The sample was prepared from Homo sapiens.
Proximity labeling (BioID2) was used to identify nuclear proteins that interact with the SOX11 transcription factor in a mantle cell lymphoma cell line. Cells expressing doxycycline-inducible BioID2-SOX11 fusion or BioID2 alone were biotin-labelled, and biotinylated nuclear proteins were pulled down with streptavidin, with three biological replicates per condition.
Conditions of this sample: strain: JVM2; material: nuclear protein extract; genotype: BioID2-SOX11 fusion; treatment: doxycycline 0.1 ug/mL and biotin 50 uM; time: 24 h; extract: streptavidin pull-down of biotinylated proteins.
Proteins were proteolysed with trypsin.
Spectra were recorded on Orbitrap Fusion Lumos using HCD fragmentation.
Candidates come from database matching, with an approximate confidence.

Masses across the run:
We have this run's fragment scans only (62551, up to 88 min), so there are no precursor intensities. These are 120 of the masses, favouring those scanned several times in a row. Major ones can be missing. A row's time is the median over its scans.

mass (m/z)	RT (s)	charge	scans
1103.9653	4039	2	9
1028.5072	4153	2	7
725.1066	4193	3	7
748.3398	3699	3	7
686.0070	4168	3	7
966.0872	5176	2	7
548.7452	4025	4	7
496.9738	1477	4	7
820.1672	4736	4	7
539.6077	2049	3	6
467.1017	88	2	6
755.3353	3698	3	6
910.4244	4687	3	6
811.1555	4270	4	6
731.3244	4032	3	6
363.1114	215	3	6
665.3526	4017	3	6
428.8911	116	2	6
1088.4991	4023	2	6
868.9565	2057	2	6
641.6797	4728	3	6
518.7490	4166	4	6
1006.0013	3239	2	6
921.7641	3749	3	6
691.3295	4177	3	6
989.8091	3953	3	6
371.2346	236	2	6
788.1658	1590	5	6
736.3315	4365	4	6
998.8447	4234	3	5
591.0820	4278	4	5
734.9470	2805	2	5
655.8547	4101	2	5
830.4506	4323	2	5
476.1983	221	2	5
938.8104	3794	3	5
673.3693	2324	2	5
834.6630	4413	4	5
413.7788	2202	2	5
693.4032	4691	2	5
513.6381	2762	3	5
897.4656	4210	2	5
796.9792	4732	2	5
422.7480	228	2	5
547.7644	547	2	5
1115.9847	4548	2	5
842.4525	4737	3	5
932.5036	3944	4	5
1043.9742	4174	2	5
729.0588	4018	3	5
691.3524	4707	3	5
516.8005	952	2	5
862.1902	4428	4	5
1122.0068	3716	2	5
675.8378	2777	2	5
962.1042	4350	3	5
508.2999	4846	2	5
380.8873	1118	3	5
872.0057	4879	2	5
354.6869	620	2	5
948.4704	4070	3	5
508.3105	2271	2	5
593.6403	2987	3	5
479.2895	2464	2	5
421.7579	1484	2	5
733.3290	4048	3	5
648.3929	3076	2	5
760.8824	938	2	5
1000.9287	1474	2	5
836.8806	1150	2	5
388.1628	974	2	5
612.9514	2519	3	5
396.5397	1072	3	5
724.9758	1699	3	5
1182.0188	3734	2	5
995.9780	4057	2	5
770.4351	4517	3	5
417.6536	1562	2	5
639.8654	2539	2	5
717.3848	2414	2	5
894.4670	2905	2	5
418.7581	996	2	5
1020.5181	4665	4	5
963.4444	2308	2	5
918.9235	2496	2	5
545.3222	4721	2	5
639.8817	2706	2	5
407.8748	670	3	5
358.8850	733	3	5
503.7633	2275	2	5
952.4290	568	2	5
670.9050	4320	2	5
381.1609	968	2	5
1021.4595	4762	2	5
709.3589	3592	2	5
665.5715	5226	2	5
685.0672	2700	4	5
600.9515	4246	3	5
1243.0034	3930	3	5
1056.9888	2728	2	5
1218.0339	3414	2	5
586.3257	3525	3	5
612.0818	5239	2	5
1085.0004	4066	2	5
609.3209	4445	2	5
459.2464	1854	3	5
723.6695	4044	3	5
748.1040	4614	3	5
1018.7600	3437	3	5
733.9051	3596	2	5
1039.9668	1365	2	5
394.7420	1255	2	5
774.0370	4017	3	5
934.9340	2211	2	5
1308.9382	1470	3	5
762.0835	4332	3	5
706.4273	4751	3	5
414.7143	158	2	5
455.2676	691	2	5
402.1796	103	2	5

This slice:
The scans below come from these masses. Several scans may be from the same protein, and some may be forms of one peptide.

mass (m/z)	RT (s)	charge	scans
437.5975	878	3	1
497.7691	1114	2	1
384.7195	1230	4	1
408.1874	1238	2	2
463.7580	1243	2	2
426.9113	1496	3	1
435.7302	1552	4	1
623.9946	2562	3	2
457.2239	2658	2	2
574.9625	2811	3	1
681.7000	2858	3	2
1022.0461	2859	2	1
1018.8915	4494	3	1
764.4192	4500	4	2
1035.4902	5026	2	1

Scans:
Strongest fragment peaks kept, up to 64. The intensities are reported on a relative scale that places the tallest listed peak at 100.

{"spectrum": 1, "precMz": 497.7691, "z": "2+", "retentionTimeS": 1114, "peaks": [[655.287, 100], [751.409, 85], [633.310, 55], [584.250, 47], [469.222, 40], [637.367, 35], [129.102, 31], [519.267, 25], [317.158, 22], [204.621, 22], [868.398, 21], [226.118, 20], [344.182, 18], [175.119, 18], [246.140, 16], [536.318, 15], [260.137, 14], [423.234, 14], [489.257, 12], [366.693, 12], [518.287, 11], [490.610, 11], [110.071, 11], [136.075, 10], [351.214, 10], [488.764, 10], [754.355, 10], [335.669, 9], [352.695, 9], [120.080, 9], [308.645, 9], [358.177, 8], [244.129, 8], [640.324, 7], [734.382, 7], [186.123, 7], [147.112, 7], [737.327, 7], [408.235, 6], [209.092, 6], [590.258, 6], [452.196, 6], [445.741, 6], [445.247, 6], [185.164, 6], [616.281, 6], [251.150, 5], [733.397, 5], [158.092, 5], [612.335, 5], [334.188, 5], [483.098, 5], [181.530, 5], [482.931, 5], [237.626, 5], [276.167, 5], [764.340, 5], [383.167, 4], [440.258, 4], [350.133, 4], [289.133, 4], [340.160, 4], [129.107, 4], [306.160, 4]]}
Annotation:
  175.119 y1 +R
  276.167 y2 +T
  423.234 y3 +F
  536.318 y4 +L
  637.367 y5 +T
  751.409 y6 +N
  440.258 y7++ +K
  244.129 b2 +DK
  158.092 y1-NH3
  733.397 y6-H2O
  734.382 y6-NH3
  226.118 b2-H2O
  340.160 b3-H2O
  488.764 prec-H2O++
  489.257 prec-NH3++
  120.080 imm F
First choice: DKNTLFTR
Match confidence: 0.99
From: Structural maintenance of chromosomes flexible hinge domain-containing protein 1 (SMCHD1, A6NHR9)

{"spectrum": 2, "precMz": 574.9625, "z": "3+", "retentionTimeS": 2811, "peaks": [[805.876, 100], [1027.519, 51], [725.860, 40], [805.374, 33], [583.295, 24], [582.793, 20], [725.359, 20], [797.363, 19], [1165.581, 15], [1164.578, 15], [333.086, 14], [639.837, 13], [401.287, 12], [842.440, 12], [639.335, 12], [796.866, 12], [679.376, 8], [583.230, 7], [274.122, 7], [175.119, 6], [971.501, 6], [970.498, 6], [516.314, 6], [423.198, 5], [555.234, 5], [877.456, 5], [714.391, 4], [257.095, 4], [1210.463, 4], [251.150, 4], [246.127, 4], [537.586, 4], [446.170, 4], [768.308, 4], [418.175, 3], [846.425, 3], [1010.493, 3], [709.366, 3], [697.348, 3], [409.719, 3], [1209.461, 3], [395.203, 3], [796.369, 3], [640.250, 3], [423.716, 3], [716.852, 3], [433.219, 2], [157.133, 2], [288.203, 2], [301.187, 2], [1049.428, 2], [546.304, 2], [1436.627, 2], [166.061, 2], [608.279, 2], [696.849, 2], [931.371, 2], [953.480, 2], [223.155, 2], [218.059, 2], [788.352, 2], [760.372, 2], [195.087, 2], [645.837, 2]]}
Annotation:
  301.187 y3 +GPK
  714.391 y6 +YIH
  877.456 y7 +Y
  645.837 y10++ +IYH
  433.219 b4
  546.304 b5 +I
  709.366 b6 +Y
  846.425 b7 +H
  423.716 b7++
First choice: [-17.0265]-QLAHIYHYYIHGPK
Match confidence: 0.90
From: Structural maintenance of chromosomes flexible hinge domain-containing protein 1 (SMCHD1, A6NHR9)
Probably co-isolated: IC[+57.0215]GDIHGQYYDLLR (3+), giving y1 175.119, b2 274.122, y2 288.203, y3 401.287, b4 446.170, y4 516.314, y5 679.376, y6 842.440, y7 970.498, y8 1027.519, y9 1164.578

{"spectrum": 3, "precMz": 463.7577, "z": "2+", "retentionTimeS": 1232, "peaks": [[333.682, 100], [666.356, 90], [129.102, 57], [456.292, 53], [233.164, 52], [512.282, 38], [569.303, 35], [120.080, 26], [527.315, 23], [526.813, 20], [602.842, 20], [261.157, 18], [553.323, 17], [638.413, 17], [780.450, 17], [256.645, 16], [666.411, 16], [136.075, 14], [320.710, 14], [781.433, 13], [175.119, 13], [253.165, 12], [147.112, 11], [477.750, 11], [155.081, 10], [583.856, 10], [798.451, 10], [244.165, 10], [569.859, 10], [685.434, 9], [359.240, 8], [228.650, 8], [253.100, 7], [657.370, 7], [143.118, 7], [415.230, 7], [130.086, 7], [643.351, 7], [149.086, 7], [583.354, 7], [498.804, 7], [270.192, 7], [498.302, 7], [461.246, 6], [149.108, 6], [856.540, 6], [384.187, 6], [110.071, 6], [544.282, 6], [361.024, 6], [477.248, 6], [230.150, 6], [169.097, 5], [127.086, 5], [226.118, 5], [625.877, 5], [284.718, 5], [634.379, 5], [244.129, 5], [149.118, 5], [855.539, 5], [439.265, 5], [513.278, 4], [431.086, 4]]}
Annotation:
  147.112 y1 +K
  256.645 y5++
  569.303 y6 +G
  333.682 y7++ +P
  261.157 b2 +FI
  415.230 b4 +PG
  512.282 b5 +P
  666.356 b7 +PG
  129.102 y1-H2O
  130.086 y1-NH3
  244.129 y2-NH3
  233.164 a2
  127.086 int PG-CO
  155.081 int PG
  120.080 imm F
First choice: FIPGPPGNK
Match confidence: 0.99
From: Structural maintenance of chromosomes flexible hinge domain-containing protein 1 (SMCHD1, A6NHR9)

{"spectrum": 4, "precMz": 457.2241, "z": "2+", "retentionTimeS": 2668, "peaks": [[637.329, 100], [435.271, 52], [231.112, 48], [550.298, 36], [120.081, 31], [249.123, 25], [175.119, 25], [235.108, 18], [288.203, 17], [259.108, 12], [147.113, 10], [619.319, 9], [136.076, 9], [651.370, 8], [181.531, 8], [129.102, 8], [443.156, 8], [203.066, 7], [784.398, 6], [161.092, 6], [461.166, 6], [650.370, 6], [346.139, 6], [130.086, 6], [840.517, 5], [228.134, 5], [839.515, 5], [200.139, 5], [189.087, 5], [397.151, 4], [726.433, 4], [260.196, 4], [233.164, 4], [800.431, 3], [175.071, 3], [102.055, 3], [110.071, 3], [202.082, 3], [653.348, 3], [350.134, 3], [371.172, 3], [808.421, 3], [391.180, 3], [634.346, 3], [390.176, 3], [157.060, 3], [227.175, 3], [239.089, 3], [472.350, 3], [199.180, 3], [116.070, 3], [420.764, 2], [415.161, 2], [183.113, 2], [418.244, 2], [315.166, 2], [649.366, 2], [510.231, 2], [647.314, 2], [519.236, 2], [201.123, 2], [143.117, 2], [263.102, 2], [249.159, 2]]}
Annotation:
  175.119 y1 +R
  288.203 y2 +I
  435.271 y3 +F
  550.298 y4 +D
  637.329 y5 +S
  784.398 y6 +F
  418.244 y3-NH3
  619.319 y5-H2O
  259.108 b2-H2O
  346.139 b3-H2O
  461.166 b4-H2O
  102.055 a1
  249.123 a2
  175.071 int SD-CO
  203.066 int SD
  235.108 int FS
  263.102 int DF
  350.134 int FSD
  120.081 imm F
First choice: EFSDFIR
Match confidence: 0.99
From: Structural maintenance of chromosomes flexible hinge domain-containing protein 1 (SMCHD1, A6NHR9)

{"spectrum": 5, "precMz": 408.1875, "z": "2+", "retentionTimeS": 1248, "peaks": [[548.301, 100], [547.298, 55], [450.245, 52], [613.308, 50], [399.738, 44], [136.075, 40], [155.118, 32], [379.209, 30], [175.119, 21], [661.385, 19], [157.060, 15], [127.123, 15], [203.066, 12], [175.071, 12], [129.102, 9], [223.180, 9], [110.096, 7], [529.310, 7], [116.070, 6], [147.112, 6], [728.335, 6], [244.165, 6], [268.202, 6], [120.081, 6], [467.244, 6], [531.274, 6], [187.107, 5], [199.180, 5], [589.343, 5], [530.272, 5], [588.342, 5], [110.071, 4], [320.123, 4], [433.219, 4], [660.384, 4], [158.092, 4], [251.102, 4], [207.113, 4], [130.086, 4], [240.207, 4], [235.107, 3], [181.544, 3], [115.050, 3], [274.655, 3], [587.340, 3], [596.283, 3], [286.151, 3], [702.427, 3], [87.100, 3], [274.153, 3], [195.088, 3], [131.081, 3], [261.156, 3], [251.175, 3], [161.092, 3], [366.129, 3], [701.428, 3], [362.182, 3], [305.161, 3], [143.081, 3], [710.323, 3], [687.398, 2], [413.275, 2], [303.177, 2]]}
Annotation:
  175.119 y1 +R
  379.209 y3 +GF
  450.245 y4 +A
  613.308 y5 +Y
  728.335 y6 +D
  203.066 b2 +SD
  366.129 b3 +Y
  158.092 y1-NH3
  305.161 y2-NH3
  362.182 y3-NH3
  433.219 y4-NH3
  596.283 y5-NH3
  710.323 y6-H2O
  175.071 a2
  120.081 imm F
  136.075 imm Y
First choice: SDYAGFR
Match confidence: 0.99
From: Structural maintenance of chromosomes flexible hinge domain-containing protein 1 (SMCHD1, A6NHR9)

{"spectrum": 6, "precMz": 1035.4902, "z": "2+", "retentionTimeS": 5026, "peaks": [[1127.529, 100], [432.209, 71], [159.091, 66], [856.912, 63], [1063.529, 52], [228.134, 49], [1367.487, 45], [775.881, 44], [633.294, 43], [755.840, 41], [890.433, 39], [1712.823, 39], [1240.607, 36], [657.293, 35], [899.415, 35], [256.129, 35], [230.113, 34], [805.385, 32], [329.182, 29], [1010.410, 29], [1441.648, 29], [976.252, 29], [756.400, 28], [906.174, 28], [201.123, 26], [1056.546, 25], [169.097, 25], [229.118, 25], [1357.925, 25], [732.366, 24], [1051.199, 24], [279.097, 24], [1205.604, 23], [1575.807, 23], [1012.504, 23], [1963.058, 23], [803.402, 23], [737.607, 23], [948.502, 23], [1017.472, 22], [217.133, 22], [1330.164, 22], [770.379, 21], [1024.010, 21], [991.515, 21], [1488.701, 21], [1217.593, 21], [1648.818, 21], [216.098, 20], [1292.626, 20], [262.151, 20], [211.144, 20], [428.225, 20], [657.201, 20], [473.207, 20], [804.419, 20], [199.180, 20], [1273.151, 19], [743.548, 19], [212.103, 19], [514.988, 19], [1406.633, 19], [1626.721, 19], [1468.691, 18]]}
Annotation:
  657.293 y5
  770.379 y6 +I
  899.415 y7 +E
  1012.504 y8 +I
  1127.529 y9 +D
  1240.607 y10 +I
  1468.691 y12 +NN
  1712.823 y14 +PF
  856.912 y14++
  229.118 b2 +EV
  948.502 y8-CH4SO
  1063.529 y9-CH4SO
  1648.818 y14-CH4SO
  201.123 a2
First choice: EVEPFNNIDIEISM[+15.9949]FEK
Match confidence: 0.99
From: Structural maintenance of chromosomes flexible hinge domain-containing protein 1 (SMCHD1, A6NHR9)

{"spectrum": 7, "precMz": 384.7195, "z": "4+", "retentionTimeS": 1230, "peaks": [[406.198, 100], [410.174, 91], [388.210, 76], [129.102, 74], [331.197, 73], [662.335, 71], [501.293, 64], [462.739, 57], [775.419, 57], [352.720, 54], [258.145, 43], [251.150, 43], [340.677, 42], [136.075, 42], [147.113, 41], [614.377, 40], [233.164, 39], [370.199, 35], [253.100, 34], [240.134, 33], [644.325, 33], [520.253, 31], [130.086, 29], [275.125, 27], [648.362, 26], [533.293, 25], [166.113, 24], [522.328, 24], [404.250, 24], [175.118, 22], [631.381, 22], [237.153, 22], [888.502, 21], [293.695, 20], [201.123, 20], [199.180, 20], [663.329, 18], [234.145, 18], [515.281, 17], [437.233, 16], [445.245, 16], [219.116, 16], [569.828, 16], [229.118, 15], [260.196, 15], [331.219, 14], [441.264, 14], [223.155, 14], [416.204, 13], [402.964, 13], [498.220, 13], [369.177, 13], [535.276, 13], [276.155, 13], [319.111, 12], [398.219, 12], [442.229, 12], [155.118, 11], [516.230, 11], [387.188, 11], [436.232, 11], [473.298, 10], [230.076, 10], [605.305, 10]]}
Annotation:
  147.113 y1 +K
  276.155 y2 +E
  404.250 y3 +K
  533.293 y4 +E
  662.335 y5 +E
  775.419 y6 +I
  388.210 y6++
  888.502 y7 +I
  501.293 y8++ +L
  569.828 y9++ +H
  398.219 b3 +FLH
  535.276 b4 +H
  648.362 b5 +L
  129.102 y1-H2O
  130.086 y1-NH3
  258.145 y2-H2O
  515.281 y4-H2O
  644.325 y5-H2O
  233.164 a2
  369.177 int EEK-H2O
  387.188 int EEK
  516.230 int EEKE
First choice: FLHHLIIEEKEK
Match confidence: 0.99
From: Structural maintenance of chromosomes flexible hinge domain-containing protein 1 (SMCHD1, A6NHR9)

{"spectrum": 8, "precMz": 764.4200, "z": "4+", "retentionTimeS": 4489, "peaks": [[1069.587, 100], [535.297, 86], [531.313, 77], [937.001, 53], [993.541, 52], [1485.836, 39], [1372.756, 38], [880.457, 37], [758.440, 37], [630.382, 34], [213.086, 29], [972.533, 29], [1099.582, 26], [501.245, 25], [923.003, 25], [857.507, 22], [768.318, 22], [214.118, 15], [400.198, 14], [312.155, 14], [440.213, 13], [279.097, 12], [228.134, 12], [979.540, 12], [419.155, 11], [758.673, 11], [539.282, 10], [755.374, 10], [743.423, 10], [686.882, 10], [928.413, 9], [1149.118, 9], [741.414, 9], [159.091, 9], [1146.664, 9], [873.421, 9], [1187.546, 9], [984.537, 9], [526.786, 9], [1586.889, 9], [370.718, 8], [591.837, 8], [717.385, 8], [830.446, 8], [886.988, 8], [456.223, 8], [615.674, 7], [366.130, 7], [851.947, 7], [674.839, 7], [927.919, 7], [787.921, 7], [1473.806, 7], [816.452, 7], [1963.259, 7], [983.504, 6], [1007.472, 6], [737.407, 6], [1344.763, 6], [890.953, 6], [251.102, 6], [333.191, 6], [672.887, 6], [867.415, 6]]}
Annotation:
  531.313 y5
  630.382 y6 +V
  758.440 y7 +Q
  857.507 y8 +V
  972.533 y9 +D
  1069.587 y10 +P
  535.297 y10++
  591.837 y11++ +L
  214.118 b2 +VN
  400.198 b3 +W
  501.245 b4 +T
  674.839 b11++
  787.921 b13++ +LL
  851.947 b14++ +Q
  880.457 b15++ +G
  937.001 b16++ +L
  993.541 b17++ +L
  1099.582 b19++ +PD
  1149.118 b20++ +V
  741.414 y7-NH3
  370.718 y7-H2O++
  526.786 y10-NH3++
  984.537 b17-H2O++
  213.086 int PD
  228.134 int IN
  312.155 int PDV
  440.213 int PDVQ
  539.282 int PDVQV
  159.091 imm W
First choice: VNWTPEINKEHLLQGLLPDVQVPTSVK
Match confidence: 0.99
From: Structural maintenance of chromosomes flexible hinge domain-containing protein 1 (SMCHD1, A6NHR9)

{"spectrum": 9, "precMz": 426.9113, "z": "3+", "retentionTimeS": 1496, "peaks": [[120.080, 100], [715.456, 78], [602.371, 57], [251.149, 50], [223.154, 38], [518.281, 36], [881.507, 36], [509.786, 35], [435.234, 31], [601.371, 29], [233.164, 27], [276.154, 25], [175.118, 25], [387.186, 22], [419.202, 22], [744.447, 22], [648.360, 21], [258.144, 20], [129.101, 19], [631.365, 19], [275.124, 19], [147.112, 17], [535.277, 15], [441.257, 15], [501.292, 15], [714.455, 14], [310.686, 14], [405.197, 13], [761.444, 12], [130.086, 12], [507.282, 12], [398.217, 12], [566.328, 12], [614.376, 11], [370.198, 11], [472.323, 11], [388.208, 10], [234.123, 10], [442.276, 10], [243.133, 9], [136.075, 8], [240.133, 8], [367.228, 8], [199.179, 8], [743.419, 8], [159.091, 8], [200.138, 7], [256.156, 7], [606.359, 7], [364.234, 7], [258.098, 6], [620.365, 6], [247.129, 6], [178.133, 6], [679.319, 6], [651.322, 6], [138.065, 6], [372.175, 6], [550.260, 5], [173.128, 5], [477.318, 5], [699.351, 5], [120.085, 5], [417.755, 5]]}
Against scan 7, the neutral mass is about 257.14 Da lighter. Recurring here: scan 7's b3, b4, b5, y1 and y2. Moved by the same mass, divided by the ion's charge: that scan's y5 to 405.197 (y3 here), y6 to 518.281 (y4 here), y7 to 631.365 (y5 here), y9++ to 441.257 (y7++ here).
Annotation:
  147.112 y1 +K
  276.154 y2 +E
  405.197 y3 +E
  518.281 y4 +I
  631.365 y5 +I
  744.447 y6 +L
  881.507 y7 +H
  441.257 y7++
  509.786 y8++ +H
  566.328 y9++ +L
  398.217 b3 +FLH
  535.277 b4 +H
  648.360 b5 +L
  761.444 b6 +I
  129.101 y1-H2O
  130.086 y1-NH3
  258.144 y2-H2O
  387.186 y3-H2O
  233.164 a2
  507.282 a4
  620.365 a5
  223.154 int LH-CO
  243.133 int IE
  247.129 int HH-CO
  251.149 int LH
  275.124 int HH
  364.234 int HLI
  372.175 int IEE
  388.208 int LHH
  477.318 int HLII
  501.292 int LHHL
  120.080 imm F
First choice: FLHHLIIEEK
Match confidence: 0.99
From: Structural maintenance of chromosomes flexible hinge domain-containing protein 1 (SMCHD1, A6NHR9)

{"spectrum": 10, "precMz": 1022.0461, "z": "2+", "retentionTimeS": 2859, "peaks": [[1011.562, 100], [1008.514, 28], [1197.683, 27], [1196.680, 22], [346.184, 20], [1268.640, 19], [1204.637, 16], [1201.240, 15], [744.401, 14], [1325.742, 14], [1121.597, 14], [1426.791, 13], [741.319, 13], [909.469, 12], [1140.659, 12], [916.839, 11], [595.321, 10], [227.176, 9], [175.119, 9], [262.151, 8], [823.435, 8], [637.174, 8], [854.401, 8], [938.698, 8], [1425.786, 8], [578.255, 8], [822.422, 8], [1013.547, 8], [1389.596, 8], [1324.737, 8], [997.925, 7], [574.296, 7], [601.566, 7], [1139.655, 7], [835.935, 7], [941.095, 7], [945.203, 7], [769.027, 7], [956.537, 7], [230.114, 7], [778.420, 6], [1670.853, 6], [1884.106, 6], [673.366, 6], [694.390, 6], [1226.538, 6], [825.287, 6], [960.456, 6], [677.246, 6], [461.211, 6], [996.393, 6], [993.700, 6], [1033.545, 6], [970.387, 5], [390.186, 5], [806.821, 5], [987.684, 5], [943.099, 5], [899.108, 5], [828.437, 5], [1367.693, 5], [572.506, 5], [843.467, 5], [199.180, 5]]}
Annotation:
  175.119 y1 +R
  346.184 y3 +NG
  461.211 y4 +D
  574.296 y5 +I
  673.366 y6 +V
  744.401 y7 +A
  843.467 y8 +V
  1011.562 y10 +PA
  1139.655 y11 +K
  1196.680 y12 +G
  1324.737 y13 +Q
  1425.786 y14 +T
  227.176 b2 +LL
  199.180 a2
  1197.683 y12 iso1
  1426.791 y14 iso1
First choice: LLFDETQGKPAVAVIDNGR
Match confidence: 0.99
From: Structural maintenance of chromosomes flexible hinge domain-containing protein 1 (SMCHD1, A6NHR9)
Probably co-isolated: VADEM[+15.9949]DVM[+15.9949]LGQEVGYSIR (2+), giving y5 595.321, b6 677.246, y6 694.390, y7 823.435, y9 1008.514, y10 1121.597, y11 1268.640, y12 1367.693

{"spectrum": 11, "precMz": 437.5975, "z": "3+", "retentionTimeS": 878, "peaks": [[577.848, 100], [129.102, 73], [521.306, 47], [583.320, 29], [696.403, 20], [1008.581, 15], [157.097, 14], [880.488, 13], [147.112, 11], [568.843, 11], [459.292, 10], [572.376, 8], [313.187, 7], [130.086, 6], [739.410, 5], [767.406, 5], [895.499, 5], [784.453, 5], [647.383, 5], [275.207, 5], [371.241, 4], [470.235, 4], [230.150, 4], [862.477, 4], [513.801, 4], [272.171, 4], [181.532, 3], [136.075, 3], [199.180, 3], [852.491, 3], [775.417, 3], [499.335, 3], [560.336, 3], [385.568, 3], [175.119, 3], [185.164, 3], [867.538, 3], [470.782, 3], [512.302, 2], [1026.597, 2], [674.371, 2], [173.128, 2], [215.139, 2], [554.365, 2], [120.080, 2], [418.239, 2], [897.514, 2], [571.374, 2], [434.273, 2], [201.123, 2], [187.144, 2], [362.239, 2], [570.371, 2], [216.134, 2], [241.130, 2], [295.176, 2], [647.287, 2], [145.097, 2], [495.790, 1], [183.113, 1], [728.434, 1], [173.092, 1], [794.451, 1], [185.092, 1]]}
Annotation:
  147.112 y1 +K
  275.207 y2 +K
  362.239 y3 +S
  459.292 y4 +P
  230.150 y4++
  572.376 y5 +L
  784.453 y7 +PD
  470.782 y8++ +R
  521.306 y9++ +T
  577.848 y10++ +I
  385.568 y10+++
  157.097 b2 +GV
  739.410 b7
  852.491 b8 +L
  130.086 y1-NH3
  554.365 y5-H2O
  512.302 y9-H2O++
  568.843 y10-H2O++
  418.239 b8-NH3++
  129.102 a2
  185.092 int PS
  187.144 int IT-CO
  215.139 int IT
  216.134 int SK
  295.176 int PSK-H2O
  313.187 int PSK
  371.241 int ITR
  470.235 int TRPD
First choice: GVITRPDLPSKK
Match confidence: 0.99
From: Structural maintenance of chromosomes flexible hinge domain-containing protein 1 (SMCHD1, A6NHR9)

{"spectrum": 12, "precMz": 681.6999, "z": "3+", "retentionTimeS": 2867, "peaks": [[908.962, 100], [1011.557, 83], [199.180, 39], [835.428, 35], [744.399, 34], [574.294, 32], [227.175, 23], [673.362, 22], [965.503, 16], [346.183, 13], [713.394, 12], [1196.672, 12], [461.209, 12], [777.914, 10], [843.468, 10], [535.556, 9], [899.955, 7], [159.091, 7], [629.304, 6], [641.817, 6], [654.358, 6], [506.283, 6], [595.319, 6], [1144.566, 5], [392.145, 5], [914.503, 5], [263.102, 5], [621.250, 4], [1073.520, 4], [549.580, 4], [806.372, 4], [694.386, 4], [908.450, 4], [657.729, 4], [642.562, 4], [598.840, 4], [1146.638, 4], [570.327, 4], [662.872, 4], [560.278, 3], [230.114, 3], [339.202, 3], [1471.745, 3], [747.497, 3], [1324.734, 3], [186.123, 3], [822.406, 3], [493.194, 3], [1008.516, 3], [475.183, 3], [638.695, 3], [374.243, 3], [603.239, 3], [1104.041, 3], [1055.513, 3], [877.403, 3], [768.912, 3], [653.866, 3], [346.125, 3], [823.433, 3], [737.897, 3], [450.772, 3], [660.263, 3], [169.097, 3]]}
The same neutral mass as scan 10, at another charge and at about the same time. Recurring here: that scan's y4, y5, y6, y7, y8, y10, y12 and y13.
Annotation:
  346.183 y3 +NGR
  461.209 y4 +D
  574.294 y5 +I
  673.362 y6 +V
  744.399 y7 +A
  843.468 y8 +V
  914.503 y9 +A
  1011.557 y10 +P
  506.283 y10++
  570.327 y11++ +K
  1196.672 y12 +G
  598.840 y12++
  1324.734 y13 +Q
  662.872 y13++
  713.394 y14++ +T
  777.914 y15++ +E
  835.428 y16++ +D
  908.962 y17++ +F
  965.503 y18++ +L
  227.175 b2 +LL
  374.243 b3 +F
  653.866 y13-H2O++
  654.358 y13-NH3++
  768.912 y15-H2O++
  899.955 y17-H2O++
  199.180 a2
  169.097 int PA
  186.123 int GK
  230.114 int TQ
  263.102 int FD
  339.202 int PAVA
  346.125 int DET
  392.145 int FDE
  493.194 int FDET
First choice: LLFDETQGKPAVAVIDNGR
Match confidence: 0.99
From: Structural maintenance of chromosomes flexible hinge domain-containing protein 1 (SMCHD1, A6NHR9)

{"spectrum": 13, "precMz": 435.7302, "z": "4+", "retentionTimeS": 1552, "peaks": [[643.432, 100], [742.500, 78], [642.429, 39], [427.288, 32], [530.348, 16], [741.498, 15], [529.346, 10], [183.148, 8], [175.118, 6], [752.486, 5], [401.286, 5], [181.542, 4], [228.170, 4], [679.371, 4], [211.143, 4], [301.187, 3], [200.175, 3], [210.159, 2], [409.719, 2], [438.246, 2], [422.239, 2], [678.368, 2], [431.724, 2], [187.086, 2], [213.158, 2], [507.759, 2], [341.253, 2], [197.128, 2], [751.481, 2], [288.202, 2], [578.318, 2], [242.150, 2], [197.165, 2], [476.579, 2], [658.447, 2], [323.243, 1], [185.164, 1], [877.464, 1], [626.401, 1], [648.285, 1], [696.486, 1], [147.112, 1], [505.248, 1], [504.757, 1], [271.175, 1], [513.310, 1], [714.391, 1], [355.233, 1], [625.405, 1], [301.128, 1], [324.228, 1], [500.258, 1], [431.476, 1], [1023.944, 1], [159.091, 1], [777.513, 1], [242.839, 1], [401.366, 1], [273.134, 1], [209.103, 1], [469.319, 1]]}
Compared with scan 2, this peptide measures about 17.03 Da heavier. The peaks in common include that scan's y3, y6 and y7.
Annotation:
  147.112 y1 +K
  301.187 y3 +GP
  438.246 y4 +H
  714.391 y6 +YI
  877.464 y7 +Y
  507.759 y8++ +H
  476.579 y11+++ +HIY
  500.258 y12+++ +A
  242.150 b2 +QL
  504.757 b8-H2O++
  505.248 b8-NH3++
  431.476 prec-NH3++++
  431.724 prec-NH3++++ iso1
First choice: QLAHIYHYYIHGPK
Match confidence: 0.90
From: Structural maintenance of chromosomes flexible hinge domain-containing protein 1 (SMCHD1, A6NHR9)

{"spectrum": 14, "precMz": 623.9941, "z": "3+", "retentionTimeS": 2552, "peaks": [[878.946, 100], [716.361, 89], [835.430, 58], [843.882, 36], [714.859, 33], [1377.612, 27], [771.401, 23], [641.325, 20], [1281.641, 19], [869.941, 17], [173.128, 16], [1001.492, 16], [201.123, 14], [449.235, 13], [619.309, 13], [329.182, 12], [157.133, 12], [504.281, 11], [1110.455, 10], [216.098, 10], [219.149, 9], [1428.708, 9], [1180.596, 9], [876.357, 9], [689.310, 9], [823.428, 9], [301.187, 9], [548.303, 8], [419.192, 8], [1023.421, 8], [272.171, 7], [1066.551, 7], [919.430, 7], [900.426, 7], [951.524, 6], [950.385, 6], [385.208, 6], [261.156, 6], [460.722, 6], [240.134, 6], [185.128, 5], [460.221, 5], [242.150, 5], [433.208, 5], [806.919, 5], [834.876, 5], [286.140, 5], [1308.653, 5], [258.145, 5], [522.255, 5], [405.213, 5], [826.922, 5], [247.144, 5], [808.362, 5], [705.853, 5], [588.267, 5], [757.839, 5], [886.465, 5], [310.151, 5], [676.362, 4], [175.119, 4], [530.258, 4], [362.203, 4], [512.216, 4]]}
Annotation:
  261.156 y2 +NK
  362.203 y3 +T
  449.235 y4 +S
  548.303 y5 +V
  676.362 y6 +Q
  823.428 y7 +F
  951.524 y8 +K
  1066.551 y9 +D
  1180.596 y10 +N
  1281.641 y11 +T
  641.325 y11++
  1428.708 y12 +F
  714.859 y12++
  771.401 y13++ +L
  806.919 y14++ +A
  835.430 y15++ +G
  878.946 y16++ +S
  201.123 b2 +IS
  258.145 b3 +G
  329.182 b4 +A
  705.853 y12-H2O++
  826.922 y15-NH3++
  869.941 y16-H2O++
  240.134 b3-H2O
  173.128 a2
  301.187 a4
  157.133 int AL-CO
  185.128 int AL
  216.098 int TN
  242.150 int GAL
First choice: ISGALFTNDKFQVSTNK
Match confidence: 0.99
From: Structural maintenance of chromosomes flexible hinge domain-containing protein 1 (SMCHD1, A6NHR9)
Probably co-isolated: VFDGIPPPYDK (2+), giving b2 247.144, b4 419.192, y4 522.255, y5 619.309, y6 716.361, y8 886.465, y9 1001.492

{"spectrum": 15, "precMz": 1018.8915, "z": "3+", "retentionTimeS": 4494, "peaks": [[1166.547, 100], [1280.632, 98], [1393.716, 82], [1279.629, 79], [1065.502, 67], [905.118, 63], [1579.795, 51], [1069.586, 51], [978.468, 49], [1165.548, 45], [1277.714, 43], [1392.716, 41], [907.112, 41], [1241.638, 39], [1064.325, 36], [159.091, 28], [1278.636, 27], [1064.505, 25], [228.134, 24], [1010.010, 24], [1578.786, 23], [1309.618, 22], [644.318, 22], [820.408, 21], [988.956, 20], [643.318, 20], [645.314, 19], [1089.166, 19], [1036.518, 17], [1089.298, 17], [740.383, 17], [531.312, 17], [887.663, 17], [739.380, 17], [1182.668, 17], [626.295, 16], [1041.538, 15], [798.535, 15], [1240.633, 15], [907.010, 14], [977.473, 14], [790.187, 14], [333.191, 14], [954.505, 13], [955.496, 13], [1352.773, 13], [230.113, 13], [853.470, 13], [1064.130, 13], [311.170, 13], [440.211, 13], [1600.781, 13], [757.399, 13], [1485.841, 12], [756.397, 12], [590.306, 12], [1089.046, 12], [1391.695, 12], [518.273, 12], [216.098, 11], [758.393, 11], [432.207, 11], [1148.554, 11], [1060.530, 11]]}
Annotation:
  531.312 y5
  1069.586 y10
  1182.668 y11 +L
  1352.773 y13 +GL
  1277.714 y23++
  159.091 imm W
First choice: VNWTPEINKEHLLQGLLPDVQVPTSVK
Match confidence: 0.60
Competing matches: something unlisted, probability 0.40
From: Structural maintenance of chromosomes flexible hinge domain-containing protein 1 (SMCHD1, A6NHR9), if the peptide is right
Probably co-isolated: INTQWLLTSGTTEANAWK (2+), giving b2 228.134, y2 333.191, y4 518.273, b5 643.318, b6 756.397, y11 1165.548, y12 1278.636

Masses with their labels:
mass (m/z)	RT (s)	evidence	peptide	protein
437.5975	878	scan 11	GVITRPDLPSKK	SMCHD1
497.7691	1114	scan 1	DKNTLFTR	SMCHD1
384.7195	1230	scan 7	FLHHLIIEEKEK	SMCHD1
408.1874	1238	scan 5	SDYAGFR	SMCHD1
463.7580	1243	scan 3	FIPGPPGNK	SMCHD1
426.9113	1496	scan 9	FLHHLIIEEK	SMCHD1
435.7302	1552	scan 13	QLAHIYHYYIHGPK	SMCHD1
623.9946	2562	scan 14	ISGALFTNDKFQVSTNK	SMCHD1
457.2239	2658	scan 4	EFSDFIR	SMCHD1
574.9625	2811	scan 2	[-17.0265]-QLAHIYHYYIHGPK	SMCHD1
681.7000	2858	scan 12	LLFDETQGKPAVAVIDNGR	SMCHD1
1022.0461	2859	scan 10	LLFDETQGKPAVAVIDNGR	SMCHD1
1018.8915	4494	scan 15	VNWTPEINKEHLLQGLLPDVQVPTSVK (uncertain)	SMCHD1, if the peptide is right
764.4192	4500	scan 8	VNWTPEINKEHLLQGLLPDVQVPTSVK	SMCHD1
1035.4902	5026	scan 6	EVEPFNNIDIEISM[+15.9949]FEK	SMCHD1

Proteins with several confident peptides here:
- Scans 1, 2, 3, 4, 5, 6, 7, 8, 9, 10, 11, 12, 13 and 14: 12 peptides of Structural maintenance of chromosomes flexible hinge domain-containing protein 1 (SMCHD1, A6NHR9). These scans cover residues 51-57, 169-187, 305-316, 345-358, 367-383, 509-525, 537-544, 581-592, 1093-1119, 1224-1232 and 1240-1246 of its 2005 residues. Scan 15 may belong here too.